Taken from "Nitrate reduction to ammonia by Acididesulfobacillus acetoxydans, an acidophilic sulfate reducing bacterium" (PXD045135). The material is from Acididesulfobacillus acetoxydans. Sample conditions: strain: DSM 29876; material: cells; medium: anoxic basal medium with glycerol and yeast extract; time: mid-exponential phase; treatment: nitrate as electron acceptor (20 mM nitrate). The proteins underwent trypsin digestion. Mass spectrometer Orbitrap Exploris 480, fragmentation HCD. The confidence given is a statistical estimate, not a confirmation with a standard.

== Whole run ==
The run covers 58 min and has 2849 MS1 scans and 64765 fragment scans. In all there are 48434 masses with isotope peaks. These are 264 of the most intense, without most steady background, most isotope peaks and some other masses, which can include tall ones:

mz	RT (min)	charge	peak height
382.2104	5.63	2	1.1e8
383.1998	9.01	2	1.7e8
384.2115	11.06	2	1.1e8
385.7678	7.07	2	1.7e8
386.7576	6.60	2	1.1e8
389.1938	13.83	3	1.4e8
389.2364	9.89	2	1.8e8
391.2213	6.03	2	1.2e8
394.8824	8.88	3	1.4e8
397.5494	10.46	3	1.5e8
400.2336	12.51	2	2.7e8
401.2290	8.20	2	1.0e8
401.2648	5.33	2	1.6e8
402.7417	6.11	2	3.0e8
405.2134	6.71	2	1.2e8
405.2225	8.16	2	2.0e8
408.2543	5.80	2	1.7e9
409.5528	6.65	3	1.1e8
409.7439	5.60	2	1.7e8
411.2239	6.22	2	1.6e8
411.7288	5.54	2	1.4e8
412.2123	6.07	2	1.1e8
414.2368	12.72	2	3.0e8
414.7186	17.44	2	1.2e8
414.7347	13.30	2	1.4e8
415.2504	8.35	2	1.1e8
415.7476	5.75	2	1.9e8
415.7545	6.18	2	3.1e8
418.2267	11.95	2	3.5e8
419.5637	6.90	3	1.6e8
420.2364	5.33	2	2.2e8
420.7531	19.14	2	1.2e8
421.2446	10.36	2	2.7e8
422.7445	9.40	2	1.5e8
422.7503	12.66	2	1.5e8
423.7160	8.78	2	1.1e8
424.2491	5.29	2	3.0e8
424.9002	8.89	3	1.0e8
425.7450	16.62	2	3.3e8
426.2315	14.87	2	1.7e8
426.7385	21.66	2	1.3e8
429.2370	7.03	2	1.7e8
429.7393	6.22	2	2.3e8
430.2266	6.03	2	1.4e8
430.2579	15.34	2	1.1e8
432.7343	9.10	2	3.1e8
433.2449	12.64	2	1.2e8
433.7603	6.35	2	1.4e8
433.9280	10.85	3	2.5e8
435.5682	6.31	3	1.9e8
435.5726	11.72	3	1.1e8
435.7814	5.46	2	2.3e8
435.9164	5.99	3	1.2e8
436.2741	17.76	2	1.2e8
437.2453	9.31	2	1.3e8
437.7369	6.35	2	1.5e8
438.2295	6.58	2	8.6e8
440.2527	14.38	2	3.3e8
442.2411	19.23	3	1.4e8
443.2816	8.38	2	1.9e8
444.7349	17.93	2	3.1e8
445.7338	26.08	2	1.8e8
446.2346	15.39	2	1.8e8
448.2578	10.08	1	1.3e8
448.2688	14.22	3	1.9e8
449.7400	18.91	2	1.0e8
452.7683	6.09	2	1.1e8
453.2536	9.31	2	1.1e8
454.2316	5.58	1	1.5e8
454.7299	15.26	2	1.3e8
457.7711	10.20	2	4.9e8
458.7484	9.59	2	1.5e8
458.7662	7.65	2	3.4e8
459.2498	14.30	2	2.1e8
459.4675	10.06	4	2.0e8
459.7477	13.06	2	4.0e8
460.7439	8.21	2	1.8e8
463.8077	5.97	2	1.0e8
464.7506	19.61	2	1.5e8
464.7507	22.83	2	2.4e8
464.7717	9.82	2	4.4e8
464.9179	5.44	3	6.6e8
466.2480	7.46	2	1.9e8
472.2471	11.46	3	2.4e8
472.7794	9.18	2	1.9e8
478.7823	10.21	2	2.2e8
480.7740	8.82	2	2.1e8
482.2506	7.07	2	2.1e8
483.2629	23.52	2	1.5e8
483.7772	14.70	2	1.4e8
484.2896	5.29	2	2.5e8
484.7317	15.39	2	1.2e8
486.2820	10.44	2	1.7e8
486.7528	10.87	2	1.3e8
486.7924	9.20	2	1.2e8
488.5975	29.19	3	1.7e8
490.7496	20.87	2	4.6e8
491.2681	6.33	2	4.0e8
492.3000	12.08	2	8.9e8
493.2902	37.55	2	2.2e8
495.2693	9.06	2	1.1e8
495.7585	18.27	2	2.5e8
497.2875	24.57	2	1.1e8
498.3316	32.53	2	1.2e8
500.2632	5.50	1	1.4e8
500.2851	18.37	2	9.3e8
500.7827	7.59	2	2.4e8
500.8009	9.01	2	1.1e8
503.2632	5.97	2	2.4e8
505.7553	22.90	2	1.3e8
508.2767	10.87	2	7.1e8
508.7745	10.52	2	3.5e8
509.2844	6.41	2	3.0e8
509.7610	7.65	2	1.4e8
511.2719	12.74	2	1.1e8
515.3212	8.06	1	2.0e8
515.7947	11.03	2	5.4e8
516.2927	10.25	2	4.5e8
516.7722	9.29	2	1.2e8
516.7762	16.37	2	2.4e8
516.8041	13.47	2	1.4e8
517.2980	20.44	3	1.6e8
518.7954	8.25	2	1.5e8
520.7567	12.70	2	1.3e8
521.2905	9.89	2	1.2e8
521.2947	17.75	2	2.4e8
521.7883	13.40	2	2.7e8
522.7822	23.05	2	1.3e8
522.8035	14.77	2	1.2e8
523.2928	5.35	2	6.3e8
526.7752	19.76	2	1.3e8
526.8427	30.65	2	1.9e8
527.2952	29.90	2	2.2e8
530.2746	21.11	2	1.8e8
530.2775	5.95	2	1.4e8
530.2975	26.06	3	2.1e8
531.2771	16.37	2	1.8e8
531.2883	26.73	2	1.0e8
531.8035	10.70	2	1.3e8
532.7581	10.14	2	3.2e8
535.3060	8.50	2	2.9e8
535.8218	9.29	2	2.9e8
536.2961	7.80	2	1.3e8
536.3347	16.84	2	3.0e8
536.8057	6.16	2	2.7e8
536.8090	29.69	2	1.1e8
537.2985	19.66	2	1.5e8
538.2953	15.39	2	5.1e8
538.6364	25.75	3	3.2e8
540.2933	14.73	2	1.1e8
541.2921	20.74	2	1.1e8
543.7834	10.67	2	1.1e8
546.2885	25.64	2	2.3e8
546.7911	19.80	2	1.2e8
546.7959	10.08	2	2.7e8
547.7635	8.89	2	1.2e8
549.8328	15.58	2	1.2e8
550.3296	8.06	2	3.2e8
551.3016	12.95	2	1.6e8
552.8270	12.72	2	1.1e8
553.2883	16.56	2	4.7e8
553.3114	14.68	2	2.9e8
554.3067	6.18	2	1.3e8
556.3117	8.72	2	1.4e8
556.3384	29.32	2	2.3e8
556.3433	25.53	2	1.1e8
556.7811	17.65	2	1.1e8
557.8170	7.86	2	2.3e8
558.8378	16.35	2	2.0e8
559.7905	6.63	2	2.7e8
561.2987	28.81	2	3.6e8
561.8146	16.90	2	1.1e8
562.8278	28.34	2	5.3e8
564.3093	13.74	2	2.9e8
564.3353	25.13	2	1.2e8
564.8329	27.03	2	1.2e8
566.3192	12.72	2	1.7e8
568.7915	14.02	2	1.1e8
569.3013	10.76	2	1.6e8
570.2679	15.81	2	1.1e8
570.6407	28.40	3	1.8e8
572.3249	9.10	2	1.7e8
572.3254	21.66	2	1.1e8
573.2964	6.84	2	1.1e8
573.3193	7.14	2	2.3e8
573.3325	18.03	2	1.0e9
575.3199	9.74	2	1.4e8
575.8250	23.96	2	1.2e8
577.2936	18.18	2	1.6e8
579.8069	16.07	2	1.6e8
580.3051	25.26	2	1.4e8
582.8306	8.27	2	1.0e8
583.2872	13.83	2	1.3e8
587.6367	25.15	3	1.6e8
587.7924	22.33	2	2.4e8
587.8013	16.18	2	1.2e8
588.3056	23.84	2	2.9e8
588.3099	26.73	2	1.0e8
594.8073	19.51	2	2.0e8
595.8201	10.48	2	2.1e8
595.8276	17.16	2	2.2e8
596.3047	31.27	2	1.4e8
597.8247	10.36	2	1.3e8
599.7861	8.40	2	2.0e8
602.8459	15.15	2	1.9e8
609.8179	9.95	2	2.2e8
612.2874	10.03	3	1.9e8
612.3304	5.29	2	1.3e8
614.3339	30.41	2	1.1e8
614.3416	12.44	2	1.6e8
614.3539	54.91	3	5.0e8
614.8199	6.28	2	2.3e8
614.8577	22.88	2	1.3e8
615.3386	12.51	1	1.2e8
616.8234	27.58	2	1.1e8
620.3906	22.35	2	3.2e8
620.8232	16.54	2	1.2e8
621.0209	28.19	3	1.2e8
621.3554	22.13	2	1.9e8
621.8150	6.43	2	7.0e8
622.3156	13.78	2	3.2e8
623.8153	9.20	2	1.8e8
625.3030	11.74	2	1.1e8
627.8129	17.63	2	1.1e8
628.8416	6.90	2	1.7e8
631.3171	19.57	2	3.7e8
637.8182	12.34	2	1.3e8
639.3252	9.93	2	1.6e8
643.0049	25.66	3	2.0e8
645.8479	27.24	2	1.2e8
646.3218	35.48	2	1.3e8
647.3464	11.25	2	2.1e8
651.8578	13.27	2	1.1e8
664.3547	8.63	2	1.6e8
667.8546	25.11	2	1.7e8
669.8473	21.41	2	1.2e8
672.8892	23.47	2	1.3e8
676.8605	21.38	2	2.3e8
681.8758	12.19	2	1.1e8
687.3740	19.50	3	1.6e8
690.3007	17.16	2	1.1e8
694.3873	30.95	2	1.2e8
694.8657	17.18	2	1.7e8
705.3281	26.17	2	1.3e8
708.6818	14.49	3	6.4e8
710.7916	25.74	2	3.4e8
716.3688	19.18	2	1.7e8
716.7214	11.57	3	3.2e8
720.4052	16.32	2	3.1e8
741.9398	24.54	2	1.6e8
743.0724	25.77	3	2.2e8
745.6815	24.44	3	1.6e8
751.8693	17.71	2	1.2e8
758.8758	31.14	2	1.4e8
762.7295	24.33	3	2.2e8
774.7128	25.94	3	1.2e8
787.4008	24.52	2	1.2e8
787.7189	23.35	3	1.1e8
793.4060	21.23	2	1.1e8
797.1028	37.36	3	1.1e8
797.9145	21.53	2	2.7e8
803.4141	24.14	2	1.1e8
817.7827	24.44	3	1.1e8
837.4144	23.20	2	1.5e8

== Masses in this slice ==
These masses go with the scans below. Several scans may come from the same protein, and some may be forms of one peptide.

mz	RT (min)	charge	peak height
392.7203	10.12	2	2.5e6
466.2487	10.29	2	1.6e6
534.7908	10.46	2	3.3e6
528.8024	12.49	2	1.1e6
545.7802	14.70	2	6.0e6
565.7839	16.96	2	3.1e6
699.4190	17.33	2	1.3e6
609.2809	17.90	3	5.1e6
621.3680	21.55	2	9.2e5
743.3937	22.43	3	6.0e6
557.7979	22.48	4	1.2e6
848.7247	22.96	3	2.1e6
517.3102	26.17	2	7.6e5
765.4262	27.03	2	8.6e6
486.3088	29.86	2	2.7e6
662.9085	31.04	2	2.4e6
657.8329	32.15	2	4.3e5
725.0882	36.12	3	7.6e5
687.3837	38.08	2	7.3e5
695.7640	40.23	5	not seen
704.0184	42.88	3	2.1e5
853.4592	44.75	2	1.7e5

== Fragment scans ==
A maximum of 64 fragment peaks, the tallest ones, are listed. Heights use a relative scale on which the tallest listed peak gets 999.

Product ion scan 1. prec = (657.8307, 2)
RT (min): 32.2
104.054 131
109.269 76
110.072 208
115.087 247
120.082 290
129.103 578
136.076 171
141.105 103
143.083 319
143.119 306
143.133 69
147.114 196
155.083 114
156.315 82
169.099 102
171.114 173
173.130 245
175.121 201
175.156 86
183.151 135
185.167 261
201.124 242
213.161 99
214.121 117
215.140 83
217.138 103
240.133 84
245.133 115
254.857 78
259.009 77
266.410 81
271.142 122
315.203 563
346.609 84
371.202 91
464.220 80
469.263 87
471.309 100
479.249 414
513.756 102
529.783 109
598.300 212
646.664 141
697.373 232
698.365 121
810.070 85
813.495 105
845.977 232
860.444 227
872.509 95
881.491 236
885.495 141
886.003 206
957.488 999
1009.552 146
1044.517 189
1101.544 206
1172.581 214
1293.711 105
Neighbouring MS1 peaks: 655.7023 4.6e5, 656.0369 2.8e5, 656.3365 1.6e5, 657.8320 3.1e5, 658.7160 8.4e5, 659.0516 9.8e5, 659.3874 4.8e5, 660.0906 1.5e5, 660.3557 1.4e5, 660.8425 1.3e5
Possible sequences:
#1 AAAGSP(ox)FVEFFR (65%)
Fragment matches:
a2	115.087
imm(F)	120.082
b2	143.083
y1	175.121
b3	214.121
b4	271.142
y3	469.263
y7 2+	479.249
y8-H2O 2+	513.756
y4	598.300
y5	697.373
y7	957.488
y8	1044.517
y9	1101.544
y10	1172.581

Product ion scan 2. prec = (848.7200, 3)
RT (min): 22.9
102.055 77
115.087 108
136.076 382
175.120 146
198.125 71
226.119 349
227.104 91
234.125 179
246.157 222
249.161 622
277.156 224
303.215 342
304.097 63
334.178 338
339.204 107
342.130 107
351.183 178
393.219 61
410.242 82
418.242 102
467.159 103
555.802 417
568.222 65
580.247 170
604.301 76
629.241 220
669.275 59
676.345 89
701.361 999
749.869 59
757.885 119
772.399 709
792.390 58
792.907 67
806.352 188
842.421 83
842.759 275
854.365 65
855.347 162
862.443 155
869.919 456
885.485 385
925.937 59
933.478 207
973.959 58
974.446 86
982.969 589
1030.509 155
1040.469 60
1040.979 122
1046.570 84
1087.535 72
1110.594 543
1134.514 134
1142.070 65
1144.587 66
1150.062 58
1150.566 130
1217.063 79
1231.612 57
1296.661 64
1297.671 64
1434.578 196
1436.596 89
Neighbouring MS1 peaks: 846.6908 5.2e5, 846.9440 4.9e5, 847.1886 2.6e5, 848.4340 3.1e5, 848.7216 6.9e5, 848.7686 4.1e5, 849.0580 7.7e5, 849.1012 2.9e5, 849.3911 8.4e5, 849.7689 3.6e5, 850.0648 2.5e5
Possible sequences:
#1 LYGMDPEPDETGEPQIAPADDKR (90%)
Fragment matches:
imm(E)	102.055
imm(Y)	136.076
y1	175.120
internal PQ-CO	198.125
internal PQ	226.119
internal PE	227.104
a2	249.161
b2	277.156
y2	303.215
internal GMD	304.097
b3	334.178
internal PQI	339.204
internal DPE	342.130
y6 2+	351.183
internal PQIA	410.242
y3	418.242
internal YGMD	467.159
y10 2+	555.802
b5	580.247
internal PDETGE	629.241
internal PEPDET	669.275
y6	701.361
y7	772.399
y16 2+	869.919
y8	885.485
y18-H2O 2+	973.959
y18-NH3 2+	974.446
y18 2+	982.969
y10	1110.594
y21 2+	1134.514
y12	1296.661
y12 isotope	1297.671
b13	1434.578

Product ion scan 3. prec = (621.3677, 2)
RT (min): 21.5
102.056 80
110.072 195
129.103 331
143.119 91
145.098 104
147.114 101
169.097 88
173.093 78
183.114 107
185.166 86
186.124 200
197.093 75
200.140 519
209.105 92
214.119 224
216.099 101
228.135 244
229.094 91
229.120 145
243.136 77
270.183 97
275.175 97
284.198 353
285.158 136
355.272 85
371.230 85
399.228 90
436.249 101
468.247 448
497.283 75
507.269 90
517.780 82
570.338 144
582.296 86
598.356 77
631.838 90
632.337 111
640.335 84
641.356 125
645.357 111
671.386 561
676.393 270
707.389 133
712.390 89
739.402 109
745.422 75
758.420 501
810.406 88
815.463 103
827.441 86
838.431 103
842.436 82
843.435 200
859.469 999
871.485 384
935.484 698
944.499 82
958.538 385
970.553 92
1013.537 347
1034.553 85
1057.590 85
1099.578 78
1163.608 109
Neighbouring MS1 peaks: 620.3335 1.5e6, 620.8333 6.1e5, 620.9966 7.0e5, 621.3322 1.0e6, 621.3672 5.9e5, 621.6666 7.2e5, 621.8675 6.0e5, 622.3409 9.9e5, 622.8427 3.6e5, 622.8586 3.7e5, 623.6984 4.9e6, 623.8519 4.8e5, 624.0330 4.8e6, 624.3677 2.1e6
Possible sequences:
#1 LGIVTSPSGAALR (90%)
Fragment matches:
a2	143.119
internal SGA	216.099
internal GIV	270.183
b3	284.198
internal GIVT	371.230
y7	671.386
y8	758.420
y9-NH3	842.436
y9	859.469
y10	958.538
Probable co-eluting peptide: VNNTGLVEVPMGM(ox)SLRK/3 at m/z 621.00, with y1 147.114, b2 214.119, y6 707.389, y7 838.431, y8 935.484, y9 1034.553

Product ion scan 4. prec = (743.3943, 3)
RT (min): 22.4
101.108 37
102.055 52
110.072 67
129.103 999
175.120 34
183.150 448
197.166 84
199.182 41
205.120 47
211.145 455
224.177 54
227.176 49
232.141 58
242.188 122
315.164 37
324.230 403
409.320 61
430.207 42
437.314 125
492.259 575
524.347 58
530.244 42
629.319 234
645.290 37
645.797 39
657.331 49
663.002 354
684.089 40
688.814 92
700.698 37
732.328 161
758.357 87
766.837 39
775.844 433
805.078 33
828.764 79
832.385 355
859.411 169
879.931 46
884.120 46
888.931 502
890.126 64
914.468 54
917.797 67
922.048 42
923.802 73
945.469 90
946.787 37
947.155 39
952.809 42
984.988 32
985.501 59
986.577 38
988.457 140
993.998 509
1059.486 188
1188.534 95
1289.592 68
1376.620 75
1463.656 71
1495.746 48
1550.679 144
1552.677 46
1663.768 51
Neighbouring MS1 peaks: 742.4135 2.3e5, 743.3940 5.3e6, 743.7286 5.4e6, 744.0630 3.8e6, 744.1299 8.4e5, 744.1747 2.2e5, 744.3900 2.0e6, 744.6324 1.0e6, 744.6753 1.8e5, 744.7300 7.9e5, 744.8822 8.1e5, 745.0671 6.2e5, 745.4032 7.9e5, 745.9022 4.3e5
Possible sequences:
#1 KIPILLSSSTEAETEHPYGR (99%)
Fragment matches:
a1	101.108
imm(E)	102.055
imm(H)	110.072
y1	175.120
internal IP-CO	183.150
internal IL-CO	199.182
internal IP	211.145
b2-H2O	224.177
internal IL	227.176
y2	232.141
b2	242.188
y5 2+	315.164
internal IPI	324.230
y7 2+	430.207
internal IPIL	437.314
y4	492.259
internal PILLS	524.347
y9 2+	530.244
y5	629.319
y11 2+	645.290
y11 2+ isotope	645.797
y18 3+	663.002
y12 2+	688.814
y19 3+	700.698
y13 2+	732.328
y6	758.357
y14-H2O 2+	766.837
y14 2+	775.844
y15 2+	832.385
y7	859.411
y16-H2O 2+	879.931
y16 2+	888.931
y17 2+	945.469
y18-H2O 2+	984.988
y8	988.457
y18 2+	993.998
y9	1059.486
y10	1188.534
y11	1289.592
y12	1376.620
y13	1463.656
y14	1550.679
y15	1663.768

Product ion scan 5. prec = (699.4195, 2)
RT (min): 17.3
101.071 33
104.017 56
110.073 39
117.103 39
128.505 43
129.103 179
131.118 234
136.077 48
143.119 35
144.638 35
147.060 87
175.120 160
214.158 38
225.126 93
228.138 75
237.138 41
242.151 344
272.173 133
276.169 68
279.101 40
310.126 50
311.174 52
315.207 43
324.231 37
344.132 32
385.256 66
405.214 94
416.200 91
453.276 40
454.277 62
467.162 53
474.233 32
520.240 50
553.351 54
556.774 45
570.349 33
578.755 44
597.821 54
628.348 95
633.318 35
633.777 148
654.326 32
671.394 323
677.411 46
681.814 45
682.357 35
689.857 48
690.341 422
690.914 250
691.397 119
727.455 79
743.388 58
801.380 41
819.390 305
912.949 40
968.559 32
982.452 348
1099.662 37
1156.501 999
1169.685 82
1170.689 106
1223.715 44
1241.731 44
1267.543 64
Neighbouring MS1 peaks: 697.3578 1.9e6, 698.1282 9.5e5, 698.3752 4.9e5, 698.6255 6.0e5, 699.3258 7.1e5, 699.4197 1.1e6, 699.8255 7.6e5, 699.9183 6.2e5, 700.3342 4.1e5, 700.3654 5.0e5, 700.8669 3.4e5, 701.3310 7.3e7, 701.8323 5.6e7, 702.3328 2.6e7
Possible sequences:
#1 RLGIVTSPSGAALR (90%)
Fragment matches:
y1	175.120
y7	671.394
p-NH3 2+	690.914
b7	727.455
b10	968.559
b13	1223.715
y13	1241.731

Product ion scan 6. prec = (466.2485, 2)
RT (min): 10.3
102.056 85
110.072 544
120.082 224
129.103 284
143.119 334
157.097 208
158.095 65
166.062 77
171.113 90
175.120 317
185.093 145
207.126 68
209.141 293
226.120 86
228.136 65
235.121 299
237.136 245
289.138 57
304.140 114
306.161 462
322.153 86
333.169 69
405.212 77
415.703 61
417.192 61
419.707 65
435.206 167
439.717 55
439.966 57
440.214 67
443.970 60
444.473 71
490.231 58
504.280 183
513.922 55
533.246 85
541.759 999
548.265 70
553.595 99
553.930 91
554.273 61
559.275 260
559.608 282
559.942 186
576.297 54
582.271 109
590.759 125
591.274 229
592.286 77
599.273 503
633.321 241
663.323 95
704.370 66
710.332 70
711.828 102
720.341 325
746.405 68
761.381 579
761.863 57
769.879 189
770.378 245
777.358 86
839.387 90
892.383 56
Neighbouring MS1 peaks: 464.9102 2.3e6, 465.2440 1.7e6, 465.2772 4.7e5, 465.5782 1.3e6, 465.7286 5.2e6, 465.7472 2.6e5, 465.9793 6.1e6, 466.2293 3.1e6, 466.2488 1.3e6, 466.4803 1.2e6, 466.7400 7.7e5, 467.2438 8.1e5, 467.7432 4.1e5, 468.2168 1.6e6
Possible sequences:
#1 AVGLTDEAR (99%)
Fragment matches:
imm(E)	102.056
a2	143.119
y1-NH3	158.095
b2	171.113
y1	175.120
b3	228.136
y4	490.231
y5	591.274
y6	704.370
y7	761.381
Probable co-eluting peptide: SPHVNKDSREQFEMR/4 at m/z 465.73, with b2 185.093, y2 306.161, b3 322.153, y3 435.206, y4 582.271, y5 710.332

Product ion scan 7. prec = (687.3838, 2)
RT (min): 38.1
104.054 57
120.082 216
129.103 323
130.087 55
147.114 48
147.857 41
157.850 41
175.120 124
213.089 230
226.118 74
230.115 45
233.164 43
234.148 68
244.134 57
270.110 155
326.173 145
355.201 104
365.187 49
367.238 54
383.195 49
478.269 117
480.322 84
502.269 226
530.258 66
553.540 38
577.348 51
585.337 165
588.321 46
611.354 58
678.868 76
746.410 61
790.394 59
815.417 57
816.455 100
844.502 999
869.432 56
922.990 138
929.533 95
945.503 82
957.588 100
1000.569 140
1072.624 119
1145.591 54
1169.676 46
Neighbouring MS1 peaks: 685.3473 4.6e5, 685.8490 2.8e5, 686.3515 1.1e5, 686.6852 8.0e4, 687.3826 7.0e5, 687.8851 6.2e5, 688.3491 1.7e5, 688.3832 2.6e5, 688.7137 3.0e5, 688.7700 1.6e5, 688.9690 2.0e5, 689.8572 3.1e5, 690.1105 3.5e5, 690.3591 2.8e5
Possible sequences:
#1 FGPDLPVAVLMSK (99%)
Fragment matches:
imm(M)	104.054
imm(F)	120.082
y1-H2O	129.103
y1-NH3	130.087
y1	147.114
internal PD	213.089
y2	234.148
internal GPD	270.110
internal PDL	326.173
y3	365.187
internal PVAV	367.238
internal GPDL	383.195
y4	478.269
internal PVAVL	480.322
a5	502.269
b5	530.258
y5	577.348
y11 2+	585.337
p-NH3 2+	678.868
y8	844.502
y9	957.588
y10	1072.624
y11	1169.676

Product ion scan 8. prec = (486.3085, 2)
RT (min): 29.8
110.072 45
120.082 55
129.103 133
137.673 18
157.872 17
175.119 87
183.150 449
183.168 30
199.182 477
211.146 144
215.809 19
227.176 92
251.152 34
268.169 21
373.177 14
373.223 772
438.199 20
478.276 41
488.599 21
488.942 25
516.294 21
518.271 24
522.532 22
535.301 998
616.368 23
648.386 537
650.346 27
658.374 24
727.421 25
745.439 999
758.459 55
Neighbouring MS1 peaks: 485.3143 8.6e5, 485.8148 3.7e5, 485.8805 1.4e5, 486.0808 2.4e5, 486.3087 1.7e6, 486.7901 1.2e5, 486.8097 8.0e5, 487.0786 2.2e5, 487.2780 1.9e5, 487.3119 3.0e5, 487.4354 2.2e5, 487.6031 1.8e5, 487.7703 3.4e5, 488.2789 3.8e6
Possible sequences:
#1 LIPLGGFVR (99%)
Fragment matches:
imm(F)	120.082
y1	175.119
internal IP-CO	183.150
a2	199.182
internal IP	211.146
b2	227.176
internal PLG	268.169
y7 2+	373.223
y4	478.276
y5-NH3	518.271
y5	535.301
y6	648.386
y7	745.439

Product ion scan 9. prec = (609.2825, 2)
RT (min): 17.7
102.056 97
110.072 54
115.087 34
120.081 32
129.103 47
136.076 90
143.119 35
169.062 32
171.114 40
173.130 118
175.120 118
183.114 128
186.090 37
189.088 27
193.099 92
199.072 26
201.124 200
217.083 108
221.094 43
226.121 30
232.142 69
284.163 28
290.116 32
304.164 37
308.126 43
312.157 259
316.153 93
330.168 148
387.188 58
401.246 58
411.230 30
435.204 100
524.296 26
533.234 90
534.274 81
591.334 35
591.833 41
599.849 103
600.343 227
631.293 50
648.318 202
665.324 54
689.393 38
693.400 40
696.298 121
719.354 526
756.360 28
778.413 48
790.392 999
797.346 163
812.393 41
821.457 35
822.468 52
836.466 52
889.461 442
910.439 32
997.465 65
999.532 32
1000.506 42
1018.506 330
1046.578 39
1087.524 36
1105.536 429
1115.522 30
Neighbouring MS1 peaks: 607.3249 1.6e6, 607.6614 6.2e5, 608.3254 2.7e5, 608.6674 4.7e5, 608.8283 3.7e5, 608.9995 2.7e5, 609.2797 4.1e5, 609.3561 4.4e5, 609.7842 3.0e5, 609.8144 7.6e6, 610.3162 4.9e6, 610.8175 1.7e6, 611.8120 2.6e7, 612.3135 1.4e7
Possible sequences:
#1 GYSLTYGEDGR (90%)
Fragment matches:
imm(E)	102.056
imm(Y)	136.076
y1	175.120
a2	193.099
b2	221.094
y2	232.142
b3-H2O	290.116
b3	308.126
y5	533.234
y6	696.298
y7	797.346
y8	910.439
y9	997.465
Probable co-eluting peptide: ISEVAANVMER/2 at m/z 609.81, with b2 201.124, y2 304.164, b3 330.168, y3 435.204, y4 534.274, y5 648.318, y6 719.354, y7 790.392, y8 889.461, y9 1018.506, y10 1105.536

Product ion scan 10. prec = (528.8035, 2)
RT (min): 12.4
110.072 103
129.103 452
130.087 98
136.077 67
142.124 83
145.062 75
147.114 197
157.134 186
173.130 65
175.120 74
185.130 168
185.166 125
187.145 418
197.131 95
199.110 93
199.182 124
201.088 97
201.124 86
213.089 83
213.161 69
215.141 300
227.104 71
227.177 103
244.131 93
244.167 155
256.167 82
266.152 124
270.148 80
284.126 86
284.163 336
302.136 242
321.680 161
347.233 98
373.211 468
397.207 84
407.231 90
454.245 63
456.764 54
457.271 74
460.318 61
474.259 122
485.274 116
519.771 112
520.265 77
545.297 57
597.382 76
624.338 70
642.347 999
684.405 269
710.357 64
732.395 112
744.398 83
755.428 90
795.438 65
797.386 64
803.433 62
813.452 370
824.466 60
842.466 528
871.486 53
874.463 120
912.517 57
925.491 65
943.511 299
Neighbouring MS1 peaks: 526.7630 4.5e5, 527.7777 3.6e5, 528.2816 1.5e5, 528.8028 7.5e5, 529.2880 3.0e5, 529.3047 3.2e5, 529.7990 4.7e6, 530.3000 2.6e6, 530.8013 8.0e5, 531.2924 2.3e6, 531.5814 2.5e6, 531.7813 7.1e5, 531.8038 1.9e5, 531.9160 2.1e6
Possible sequences:
#1 ITSLPATPEK (99%)
Fragment matches:
y1-H2O	129.103
y1-NH3	130.087
y1	147.114
internal SL-CO	173.130
a2	187.145
b2-H2O	197.131
internal TP	199.110
internal SL	201.124
b2	215.141
internal PE	227.104
internal PAT	270.148
b3-H2O	284.163
y6 2+	321.680
y3	373.211
y4	474.259
y5	545.297
y6-H2O	624.338
y6	642.347
b7	684.405
y7	755.428
y8-H2O	824.466
y8	842.466
y9	943.511
Probable co-eluting peptide: SGVESHLSLK/2 at m/z 528.79, with b2 145.062, b3 244.131, y3 347.233, y4 460.318, b8 797.386, y7 813.452, y8 912.517

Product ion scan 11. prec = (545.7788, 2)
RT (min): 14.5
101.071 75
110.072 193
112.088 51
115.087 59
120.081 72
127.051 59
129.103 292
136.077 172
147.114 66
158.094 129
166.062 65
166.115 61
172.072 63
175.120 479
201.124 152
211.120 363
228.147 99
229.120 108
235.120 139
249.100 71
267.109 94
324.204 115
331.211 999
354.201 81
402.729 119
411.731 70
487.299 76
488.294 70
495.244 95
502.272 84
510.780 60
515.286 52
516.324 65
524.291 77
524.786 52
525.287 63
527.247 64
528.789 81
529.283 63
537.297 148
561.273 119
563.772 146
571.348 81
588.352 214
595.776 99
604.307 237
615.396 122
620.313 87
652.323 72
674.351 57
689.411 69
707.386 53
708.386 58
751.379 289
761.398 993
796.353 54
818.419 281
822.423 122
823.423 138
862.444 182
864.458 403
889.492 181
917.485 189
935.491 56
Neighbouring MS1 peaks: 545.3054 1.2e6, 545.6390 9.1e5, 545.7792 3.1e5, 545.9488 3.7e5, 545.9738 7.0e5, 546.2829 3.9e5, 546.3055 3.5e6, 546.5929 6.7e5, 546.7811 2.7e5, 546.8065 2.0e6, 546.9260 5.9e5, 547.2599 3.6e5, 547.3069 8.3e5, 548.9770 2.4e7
Possible sequences:
#1 VETSLGPEMK (99%)
Fragment matches:
y1-H2O	129.103
y1	147.114
a2	201.124
b2	229.120
y5	561.273
y6	674.351
y7	761.398
y8	862.444
Probable co-eluting peptide: ARLFGTDGVR/2 at m/z 546.30, with y1 175.120, b2 228.147, y3 331.211, y6 604.307, y7 751.379, b8 818.419, y8 864.458, b9 917.485

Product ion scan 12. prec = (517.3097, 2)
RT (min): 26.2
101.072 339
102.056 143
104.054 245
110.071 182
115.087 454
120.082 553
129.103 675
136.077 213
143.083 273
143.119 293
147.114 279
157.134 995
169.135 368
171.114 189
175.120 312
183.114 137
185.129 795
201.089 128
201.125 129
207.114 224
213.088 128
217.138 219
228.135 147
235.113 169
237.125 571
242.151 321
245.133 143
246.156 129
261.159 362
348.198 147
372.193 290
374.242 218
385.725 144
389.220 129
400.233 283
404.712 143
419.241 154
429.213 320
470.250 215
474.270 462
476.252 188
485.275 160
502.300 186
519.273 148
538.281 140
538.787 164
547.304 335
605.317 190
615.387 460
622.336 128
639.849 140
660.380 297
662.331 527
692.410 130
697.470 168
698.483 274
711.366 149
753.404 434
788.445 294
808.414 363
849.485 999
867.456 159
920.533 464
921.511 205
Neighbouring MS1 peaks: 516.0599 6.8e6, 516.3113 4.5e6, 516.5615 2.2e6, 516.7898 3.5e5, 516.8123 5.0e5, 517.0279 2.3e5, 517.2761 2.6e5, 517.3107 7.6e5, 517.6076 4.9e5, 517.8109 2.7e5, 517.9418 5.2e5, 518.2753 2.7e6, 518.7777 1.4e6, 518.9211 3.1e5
Possible sequences:
#1 LASFLQINK (99%)
Fragment matches:
imm(Q)	101.072
imm(F)	120.082
y1-H2O	129.103
y1	147.114
a2	157.134
b2	185.129
y2	261.159
y3	374.242
internal FLQ	389.220
internal SFLQ	476.252
y4-NH3	485.275
y4	502.300
y5	615.387
b6	660.380
y7	849.485
y8	920.533

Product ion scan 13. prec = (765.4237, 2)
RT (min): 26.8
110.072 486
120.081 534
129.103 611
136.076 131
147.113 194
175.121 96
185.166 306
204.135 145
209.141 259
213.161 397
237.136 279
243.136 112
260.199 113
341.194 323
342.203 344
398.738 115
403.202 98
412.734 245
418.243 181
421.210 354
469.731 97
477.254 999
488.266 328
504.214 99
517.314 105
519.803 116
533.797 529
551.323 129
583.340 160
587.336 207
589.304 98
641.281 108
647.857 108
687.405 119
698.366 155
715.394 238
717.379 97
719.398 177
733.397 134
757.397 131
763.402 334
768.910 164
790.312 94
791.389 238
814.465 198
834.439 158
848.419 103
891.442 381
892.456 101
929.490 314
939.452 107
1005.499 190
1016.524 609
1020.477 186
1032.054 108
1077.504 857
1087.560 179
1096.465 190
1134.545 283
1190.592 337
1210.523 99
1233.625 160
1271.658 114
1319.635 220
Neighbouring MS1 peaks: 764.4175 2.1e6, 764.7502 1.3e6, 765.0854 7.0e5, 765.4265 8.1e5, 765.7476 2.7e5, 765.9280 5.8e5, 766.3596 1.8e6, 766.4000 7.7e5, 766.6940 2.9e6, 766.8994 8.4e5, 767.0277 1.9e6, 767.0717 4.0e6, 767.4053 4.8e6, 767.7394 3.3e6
Possible sequences: not identified

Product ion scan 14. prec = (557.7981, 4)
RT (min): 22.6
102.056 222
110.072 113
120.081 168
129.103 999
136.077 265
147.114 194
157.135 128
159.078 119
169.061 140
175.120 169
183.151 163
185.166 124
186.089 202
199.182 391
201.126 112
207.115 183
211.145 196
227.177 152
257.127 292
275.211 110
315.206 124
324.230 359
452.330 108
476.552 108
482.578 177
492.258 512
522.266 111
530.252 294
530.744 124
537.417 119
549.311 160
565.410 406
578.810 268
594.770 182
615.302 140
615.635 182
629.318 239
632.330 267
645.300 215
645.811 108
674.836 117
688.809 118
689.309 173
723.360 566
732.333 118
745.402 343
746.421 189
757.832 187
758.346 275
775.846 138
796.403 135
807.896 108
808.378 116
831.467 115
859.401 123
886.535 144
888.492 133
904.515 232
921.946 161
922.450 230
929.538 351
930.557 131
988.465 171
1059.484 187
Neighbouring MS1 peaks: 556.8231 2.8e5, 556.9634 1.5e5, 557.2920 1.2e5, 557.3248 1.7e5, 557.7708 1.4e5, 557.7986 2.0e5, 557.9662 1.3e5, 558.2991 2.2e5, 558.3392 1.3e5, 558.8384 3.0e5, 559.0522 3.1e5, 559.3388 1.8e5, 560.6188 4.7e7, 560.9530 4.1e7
Same neutral mass as scan 4, in a different charge state and at about the same time. Shared peaks include that scan's y7, y8, y9, y9 2+, y11 2+, y12 2+, y13 2+ and y14 2+.
Possible sequences:
#1 KIPILLSSSTEAETEHPYGR (99%)
Fragment matches:
imm(E)	102.056
imm(H)	110.072
imm(Y)	136.077
y1	175.120
internal IPI	324.230
b4	452.330
y4	492.258
y9 2+	530.252
a5	537.417
b5	565.410
y10 2+	594.770
y5	629.318
y11 2+	645.300
y12 2+	688.809
y12 2+ isotope	689.309
y13 2+	732.333
y6	758.346
y14 2+	775.846
y7	859.401
y8	988.465
y9	1059.484

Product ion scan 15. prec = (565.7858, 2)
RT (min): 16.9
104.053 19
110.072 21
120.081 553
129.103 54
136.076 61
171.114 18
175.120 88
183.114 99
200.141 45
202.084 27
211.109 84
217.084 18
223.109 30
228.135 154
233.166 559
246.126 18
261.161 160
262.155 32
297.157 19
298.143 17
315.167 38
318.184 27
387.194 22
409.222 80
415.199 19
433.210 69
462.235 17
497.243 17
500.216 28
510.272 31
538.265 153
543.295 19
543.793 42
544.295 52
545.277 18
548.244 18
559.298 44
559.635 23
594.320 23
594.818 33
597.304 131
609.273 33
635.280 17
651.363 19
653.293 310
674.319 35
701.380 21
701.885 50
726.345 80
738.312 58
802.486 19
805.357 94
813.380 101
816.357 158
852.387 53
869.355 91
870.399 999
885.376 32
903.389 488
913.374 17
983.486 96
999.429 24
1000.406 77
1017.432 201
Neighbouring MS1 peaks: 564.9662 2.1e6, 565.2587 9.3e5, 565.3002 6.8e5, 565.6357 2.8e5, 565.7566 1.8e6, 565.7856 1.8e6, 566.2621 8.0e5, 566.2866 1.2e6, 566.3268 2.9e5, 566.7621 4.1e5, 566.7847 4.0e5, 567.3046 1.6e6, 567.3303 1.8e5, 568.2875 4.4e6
Possible sequences:
#1 FLGSESYTAR (90%)
Fragment matches:
imm(F)	120.081
imm(Y)	136.076
internal LG	171.114
y1	175.120
internal SE	217.084
a2	233.166
b2	261.161
b3	318.184
y4	510.272
y5	597.304
y6	726.345
y7	813.380
y8-H2O	852.387
y8	870.399
y9	983.486
Probable co-eluting peptide: LNSYDEFSR/2 at m/z 565.76, with b2 228.135, y2 262.155, b3 315.167, y3 409.222, y4 538.265, y5 653.293, y6 816.357, y7 903.389, y8 1017.432

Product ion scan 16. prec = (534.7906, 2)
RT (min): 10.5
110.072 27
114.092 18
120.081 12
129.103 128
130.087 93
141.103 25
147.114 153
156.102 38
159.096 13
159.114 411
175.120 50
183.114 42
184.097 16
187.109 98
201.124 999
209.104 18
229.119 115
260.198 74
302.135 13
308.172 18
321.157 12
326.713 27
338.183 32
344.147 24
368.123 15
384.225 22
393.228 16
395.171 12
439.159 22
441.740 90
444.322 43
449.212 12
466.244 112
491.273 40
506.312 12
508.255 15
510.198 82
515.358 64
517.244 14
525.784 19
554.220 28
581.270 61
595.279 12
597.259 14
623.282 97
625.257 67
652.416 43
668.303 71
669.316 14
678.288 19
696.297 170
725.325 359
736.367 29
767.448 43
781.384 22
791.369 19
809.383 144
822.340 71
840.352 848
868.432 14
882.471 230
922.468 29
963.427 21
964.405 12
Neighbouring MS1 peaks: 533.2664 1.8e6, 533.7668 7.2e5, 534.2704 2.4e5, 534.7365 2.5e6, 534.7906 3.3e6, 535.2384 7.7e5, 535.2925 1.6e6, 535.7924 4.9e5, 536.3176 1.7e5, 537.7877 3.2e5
Possible sequences:
#1 SVDDHAAILK (99%)
Fragment matches:
imm(H)	110.072
y1-H2O	129.103
y1-NH3	130.087
y1	147.114
a2	159.114
b2	187.109
y2	260.198
b3	302.135
y6 2+	326.713
internal DDH	368.123
y7 2+	384.225
internal HAAI	393.228
internal DHAA	395.171
internal DDHA	439.159
y8 2+	441.740
y4	444.322
y9 2+	491.273
y5	515.358
p-H2O 2+	525.784
b5	554.220
b6	625.257
y6	652.416
b7-H2O	678.288
b7	696.297
y7	767.448
a8	781.384
b8-H2O	791.369
b8	809.383
y8	882.471
b9	922.468
Probable co-eluting peptide: DIDGSDQYR/2 at m/z 534.74, with y1 175.120, b2 229.119, y2 338.183, b3 344.147, y3 466.244, y4 581.270, y5 668.303, y6 725.325, y7 840.352

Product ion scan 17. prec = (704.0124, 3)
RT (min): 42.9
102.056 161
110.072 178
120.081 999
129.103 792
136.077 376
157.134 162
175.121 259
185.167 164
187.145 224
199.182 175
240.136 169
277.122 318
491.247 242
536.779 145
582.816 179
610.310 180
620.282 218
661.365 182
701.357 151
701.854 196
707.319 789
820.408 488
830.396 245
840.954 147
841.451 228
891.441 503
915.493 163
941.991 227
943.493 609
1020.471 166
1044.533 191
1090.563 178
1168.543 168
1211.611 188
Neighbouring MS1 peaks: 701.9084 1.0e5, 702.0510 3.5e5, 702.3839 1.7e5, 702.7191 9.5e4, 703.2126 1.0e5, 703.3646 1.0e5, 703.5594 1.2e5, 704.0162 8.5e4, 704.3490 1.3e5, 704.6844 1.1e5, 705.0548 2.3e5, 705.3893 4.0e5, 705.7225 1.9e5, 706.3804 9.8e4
Possible sequences:
#1 SRQELDTLFEALSENMAR (90%)
Fragment matches:
imm(E)	102.056
imm(F)	120.081
y1	175.121
internal FE	277.122
y4	491.247
b9-H2O 2+	536.779
b10 2+	610.310
y5	620.282
y6	707.319
y7	820.408
b7	830.396
y8	891.441
a8	915.493
b8	943.493
y9	1020.471
b9	1090.563

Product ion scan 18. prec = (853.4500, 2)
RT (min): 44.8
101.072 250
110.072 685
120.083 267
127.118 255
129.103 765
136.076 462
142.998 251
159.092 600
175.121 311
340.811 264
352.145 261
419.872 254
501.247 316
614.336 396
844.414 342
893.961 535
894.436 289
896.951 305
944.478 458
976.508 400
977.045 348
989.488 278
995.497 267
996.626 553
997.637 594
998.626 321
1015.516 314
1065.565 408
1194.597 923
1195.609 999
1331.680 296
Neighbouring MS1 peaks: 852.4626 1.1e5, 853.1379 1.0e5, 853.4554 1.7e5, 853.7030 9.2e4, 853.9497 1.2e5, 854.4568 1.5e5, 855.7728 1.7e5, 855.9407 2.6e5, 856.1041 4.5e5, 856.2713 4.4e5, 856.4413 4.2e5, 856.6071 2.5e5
Possible sequences: unknown

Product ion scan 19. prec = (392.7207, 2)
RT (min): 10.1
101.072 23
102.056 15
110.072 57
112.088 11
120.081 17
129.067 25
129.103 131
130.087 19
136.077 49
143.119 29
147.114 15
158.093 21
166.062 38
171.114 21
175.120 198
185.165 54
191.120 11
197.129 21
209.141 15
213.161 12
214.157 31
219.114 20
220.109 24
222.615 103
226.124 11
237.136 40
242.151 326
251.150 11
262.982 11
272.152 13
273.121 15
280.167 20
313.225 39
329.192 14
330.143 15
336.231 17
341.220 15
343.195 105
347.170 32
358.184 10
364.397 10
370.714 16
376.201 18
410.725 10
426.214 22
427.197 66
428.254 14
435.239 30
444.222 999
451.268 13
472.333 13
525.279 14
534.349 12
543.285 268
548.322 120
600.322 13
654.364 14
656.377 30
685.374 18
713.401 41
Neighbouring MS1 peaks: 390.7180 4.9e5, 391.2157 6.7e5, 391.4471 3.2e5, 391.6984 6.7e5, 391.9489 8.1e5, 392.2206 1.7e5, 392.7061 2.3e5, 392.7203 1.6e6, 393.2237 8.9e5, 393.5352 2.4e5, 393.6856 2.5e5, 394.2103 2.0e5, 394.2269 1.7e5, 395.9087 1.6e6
Possible sequences:
#1 AGIVPGDR (99%)
Fragment matches:
a2	101.072
imm(R-NH3)	112.088
b2	129.067
internal GI-CO	143.119
y1-NH3	158.093
internal GI	171.114
y1	175.120
internal IV-CO	185.165
internal VP	197.129
internal IV	213.161
a3	214.157
y4 2+	222.615
b3	242.151
y5 2+	272.152
y2-NH3	273.121
a4	313.225
y3-NH3	330.143
b4	341.220
y3	347.170
y4-H2O	426.214
y4-NH3	427.197
y4	444.222
y5-H2O	525.279
y6	656.377
y7	713.401

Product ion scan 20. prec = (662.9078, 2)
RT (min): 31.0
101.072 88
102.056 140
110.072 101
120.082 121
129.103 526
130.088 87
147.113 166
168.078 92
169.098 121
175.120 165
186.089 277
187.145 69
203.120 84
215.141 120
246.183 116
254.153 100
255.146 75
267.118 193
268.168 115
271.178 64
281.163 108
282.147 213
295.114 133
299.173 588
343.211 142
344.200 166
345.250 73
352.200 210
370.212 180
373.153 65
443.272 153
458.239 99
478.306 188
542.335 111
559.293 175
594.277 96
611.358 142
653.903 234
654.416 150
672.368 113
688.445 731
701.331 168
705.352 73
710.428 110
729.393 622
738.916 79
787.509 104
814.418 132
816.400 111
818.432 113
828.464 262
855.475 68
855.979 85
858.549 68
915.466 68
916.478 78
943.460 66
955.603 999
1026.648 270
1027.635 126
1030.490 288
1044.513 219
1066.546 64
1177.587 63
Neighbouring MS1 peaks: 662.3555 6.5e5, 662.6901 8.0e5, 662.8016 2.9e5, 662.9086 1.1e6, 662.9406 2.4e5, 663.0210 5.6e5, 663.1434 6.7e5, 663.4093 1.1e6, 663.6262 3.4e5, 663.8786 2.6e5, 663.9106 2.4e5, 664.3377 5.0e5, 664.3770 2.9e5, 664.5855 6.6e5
Possible sequences:
#1 QGLAPAVPFVVVK (99%)
Fragment matches:
a1	101.072
imm(F)	120.082
y1-H2O	129.103
y1-NH3	130.088
y1	147.113
b2-H2O	168.078
internal AP	169.098
b2	186.089
y2	246.183
internal PAV	268.168
a3	271.178
b3-H2O	281.163
b3-NH3	282.147
b3	299.173
internal VPF	344.200
y3	345.250
b4-H2O	352.200
b4	370.212
internal VPFV	443.272
y9 2+	478.306
internal PFVVV	542.335
internal PAVPFV	611.358
p-H2O 2+	653.903
y6	688.445
y7	787.509
y8	858.549
y9	955.603
y10	1026.648

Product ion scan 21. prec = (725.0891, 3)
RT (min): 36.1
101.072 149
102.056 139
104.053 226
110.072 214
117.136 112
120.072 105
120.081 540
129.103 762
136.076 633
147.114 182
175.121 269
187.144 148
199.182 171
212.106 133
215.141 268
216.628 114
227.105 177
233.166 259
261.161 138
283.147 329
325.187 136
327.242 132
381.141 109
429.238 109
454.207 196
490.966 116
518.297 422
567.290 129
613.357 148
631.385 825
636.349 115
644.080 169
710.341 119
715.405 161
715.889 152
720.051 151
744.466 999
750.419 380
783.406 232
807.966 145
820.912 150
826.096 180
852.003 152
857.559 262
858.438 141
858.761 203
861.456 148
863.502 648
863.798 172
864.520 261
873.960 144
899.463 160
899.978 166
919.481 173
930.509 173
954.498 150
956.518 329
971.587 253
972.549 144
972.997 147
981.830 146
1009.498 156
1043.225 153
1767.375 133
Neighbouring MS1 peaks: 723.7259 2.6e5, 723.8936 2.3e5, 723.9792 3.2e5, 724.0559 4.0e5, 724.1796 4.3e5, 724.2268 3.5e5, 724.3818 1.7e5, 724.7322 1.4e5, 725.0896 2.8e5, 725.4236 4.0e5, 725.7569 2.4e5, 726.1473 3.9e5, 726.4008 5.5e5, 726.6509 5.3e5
Possible sequences:
#1 LTDVIHALPNQNLLITLER (99%)
Fragment matches:
imm(Q)	101.072
imm(E)	102.056
imm(H)	110.072
y1	175.121
a2	187.144
b2	215.141
internal LPN	325.187
b4	429.238
internal PNQN	454.207
y4	518.297
internal PNQNL	567.290
y5	631.385
b13 2+	715.405
y6	744.466
b7	750.419
y14-NH3 2+	807.966
y7	857.559
b8	863.502
y8	971.587

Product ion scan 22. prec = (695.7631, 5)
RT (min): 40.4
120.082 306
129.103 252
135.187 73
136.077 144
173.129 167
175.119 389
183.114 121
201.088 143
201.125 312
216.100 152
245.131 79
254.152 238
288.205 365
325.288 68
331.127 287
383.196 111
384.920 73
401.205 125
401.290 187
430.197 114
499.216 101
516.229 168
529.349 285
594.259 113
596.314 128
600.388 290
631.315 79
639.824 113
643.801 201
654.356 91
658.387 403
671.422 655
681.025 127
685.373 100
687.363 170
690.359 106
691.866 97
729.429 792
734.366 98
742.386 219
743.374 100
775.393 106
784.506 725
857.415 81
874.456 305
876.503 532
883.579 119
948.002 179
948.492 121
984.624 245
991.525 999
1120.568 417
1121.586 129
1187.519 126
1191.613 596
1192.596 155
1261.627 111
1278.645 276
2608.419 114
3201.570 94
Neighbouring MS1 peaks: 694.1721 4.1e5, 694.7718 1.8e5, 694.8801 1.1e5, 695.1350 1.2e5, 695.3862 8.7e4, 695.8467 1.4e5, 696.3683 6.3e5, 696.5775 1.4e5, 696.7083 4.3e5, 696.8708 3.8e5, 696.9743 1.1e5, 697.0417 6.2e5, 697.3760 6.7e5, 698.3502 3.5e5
Possible sequences:
#1 KTPLLFSSSTEAELDHPYGWSKRDAEAAVLR (60%)
Fragment matches:
imm(F)	120.082
imm(Y)	136.077
y1	175.119
y2	288.205
y5	529.349
b11 2+	596.314
y6	658.387
b13-H2O 2+	687.363
y7	729.429
b11	1191.613
Probable co-eluting peptide: TNDVAGDGTTTATVLAQAIIR/3 at m/z 696.71, with b2 216.100, b3 331.127, y3 401.290, b4 430.197, y5 600.388, y6 671.422, y7 784.506, y8 883.579, y9 984.624

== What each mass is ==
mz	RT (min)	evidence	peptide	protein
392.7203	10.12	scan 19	AGIVPGDR	Zinc metalloprotease (A0A8S0XCK0)
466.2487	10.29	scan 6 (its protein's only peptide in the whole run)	AVGLTDEAR	pfp (rests on one peptide)
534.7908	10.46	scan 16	SVDDHAAILK	GntR bacterial regulatory protein HTH signature (A0A8S0W5F0)
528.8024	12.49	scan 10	ITSLPATPEK	Molybdopterin-binding domain of aldehyde dehydrogenase (A0A8S0W5A8)
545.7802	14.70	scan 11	VETSLGPEMK	carB
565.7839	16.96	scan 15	FLGSESYTAR	Molybdopterin-binding domain of aldehyde dehydrogenase (A0A8S0W5A8)
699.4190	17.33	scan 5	RLGIVTSPSGAALR	xseA
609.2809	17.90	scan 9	GYSLTYGEDGR	xseA
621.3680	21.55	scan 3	LGIVTSPSGAALR	xseA
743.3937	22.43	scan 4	KIPILLSSSTEAETEHPYGR	NAD dependent epimerase/dehydratase family (A0A8S0VYI0)
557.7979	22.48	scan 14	KIPILLSSSTEAETEHPYGR	NAD dependent epimerase/dehydratase family (A0A8S0VYI0)
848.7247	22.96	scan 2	LYGMDPEPDETGEPQIAPADDKR	Zinc metalloprotease (A0A8S0XCK0)
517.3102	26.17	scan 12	LASFLQINK	GntR bacterial regulatory protein HTH signature (A0A8S0W5F0)
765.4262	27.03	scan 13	not assigned	-
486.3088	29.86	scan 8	LIPLGGFVR	Zinc metalloprotease (A0A8S0XCK0)
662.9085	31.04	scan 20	QGLAPAVPFVVVK	carB
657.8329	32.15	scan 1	AAAGSP(ox)FVEFFR (uncertain)	NAD dependent epimerase/dehydratase family (A0A8S0VYI0), if the peptide is right
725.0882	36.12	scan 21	LTDVIHALPNQNLLITLER	Zinc metalloprotease (A0A8S0XCK0)
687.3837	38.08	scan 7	FGPDLPVAVLMSK	NAD dependent epimerase/dehydratase family (A0A8S0Y0F4)
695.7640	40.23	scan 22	KTPLLFSSSTEAELDHPYGWSKRDAEAAVLR (uncertain)	NAD dependent epimerase/dehydratase family (A0A8S0Y0F4), if the peptide is right
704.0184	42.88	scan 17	SRQELDTLFEALSENMAR	xseA
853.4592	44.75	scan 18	not assigned	-

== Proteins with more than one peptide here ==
- Scans 2, 8, 19 and 21: 4 peptides of Zinc metalloprotease (DEACI_1769, A0A8S0XCK0). These scans cover residues 58-89, 148-155 and 170-188 of its 354 residues.
- Scans 3, 5, 9 and 17: 4 peptides of Exodeoxyribonuclease 7 large subunit (xseA, A0A8S0W3Z2). These scans cover residues 139-152, 313-330 and 358-368 of its 406 residues.
- Scans 10 and 15: 2 peptides of Molybdopterin-binding domain of aldehyde dehydrogenase (DEACI_0280, A0A8S0W5A8). These scans cover residues 158-167 and 311-320 of its 331 residues.
- Scans 11 and 20: 2 peptides of Carbamoyl phosphate synthase large chain (carB, A0A8S0X3P5). These scans cover residues 872-884 and 896-905 of its 1065 residues.
- Scans 12 and 16: 2 peptides of GntR bacterial regulatory protein HTH signature (DEACI_0048, A0A8S0W5F0). These scans cover residues 103-111 and 210-219 of its 260 residues.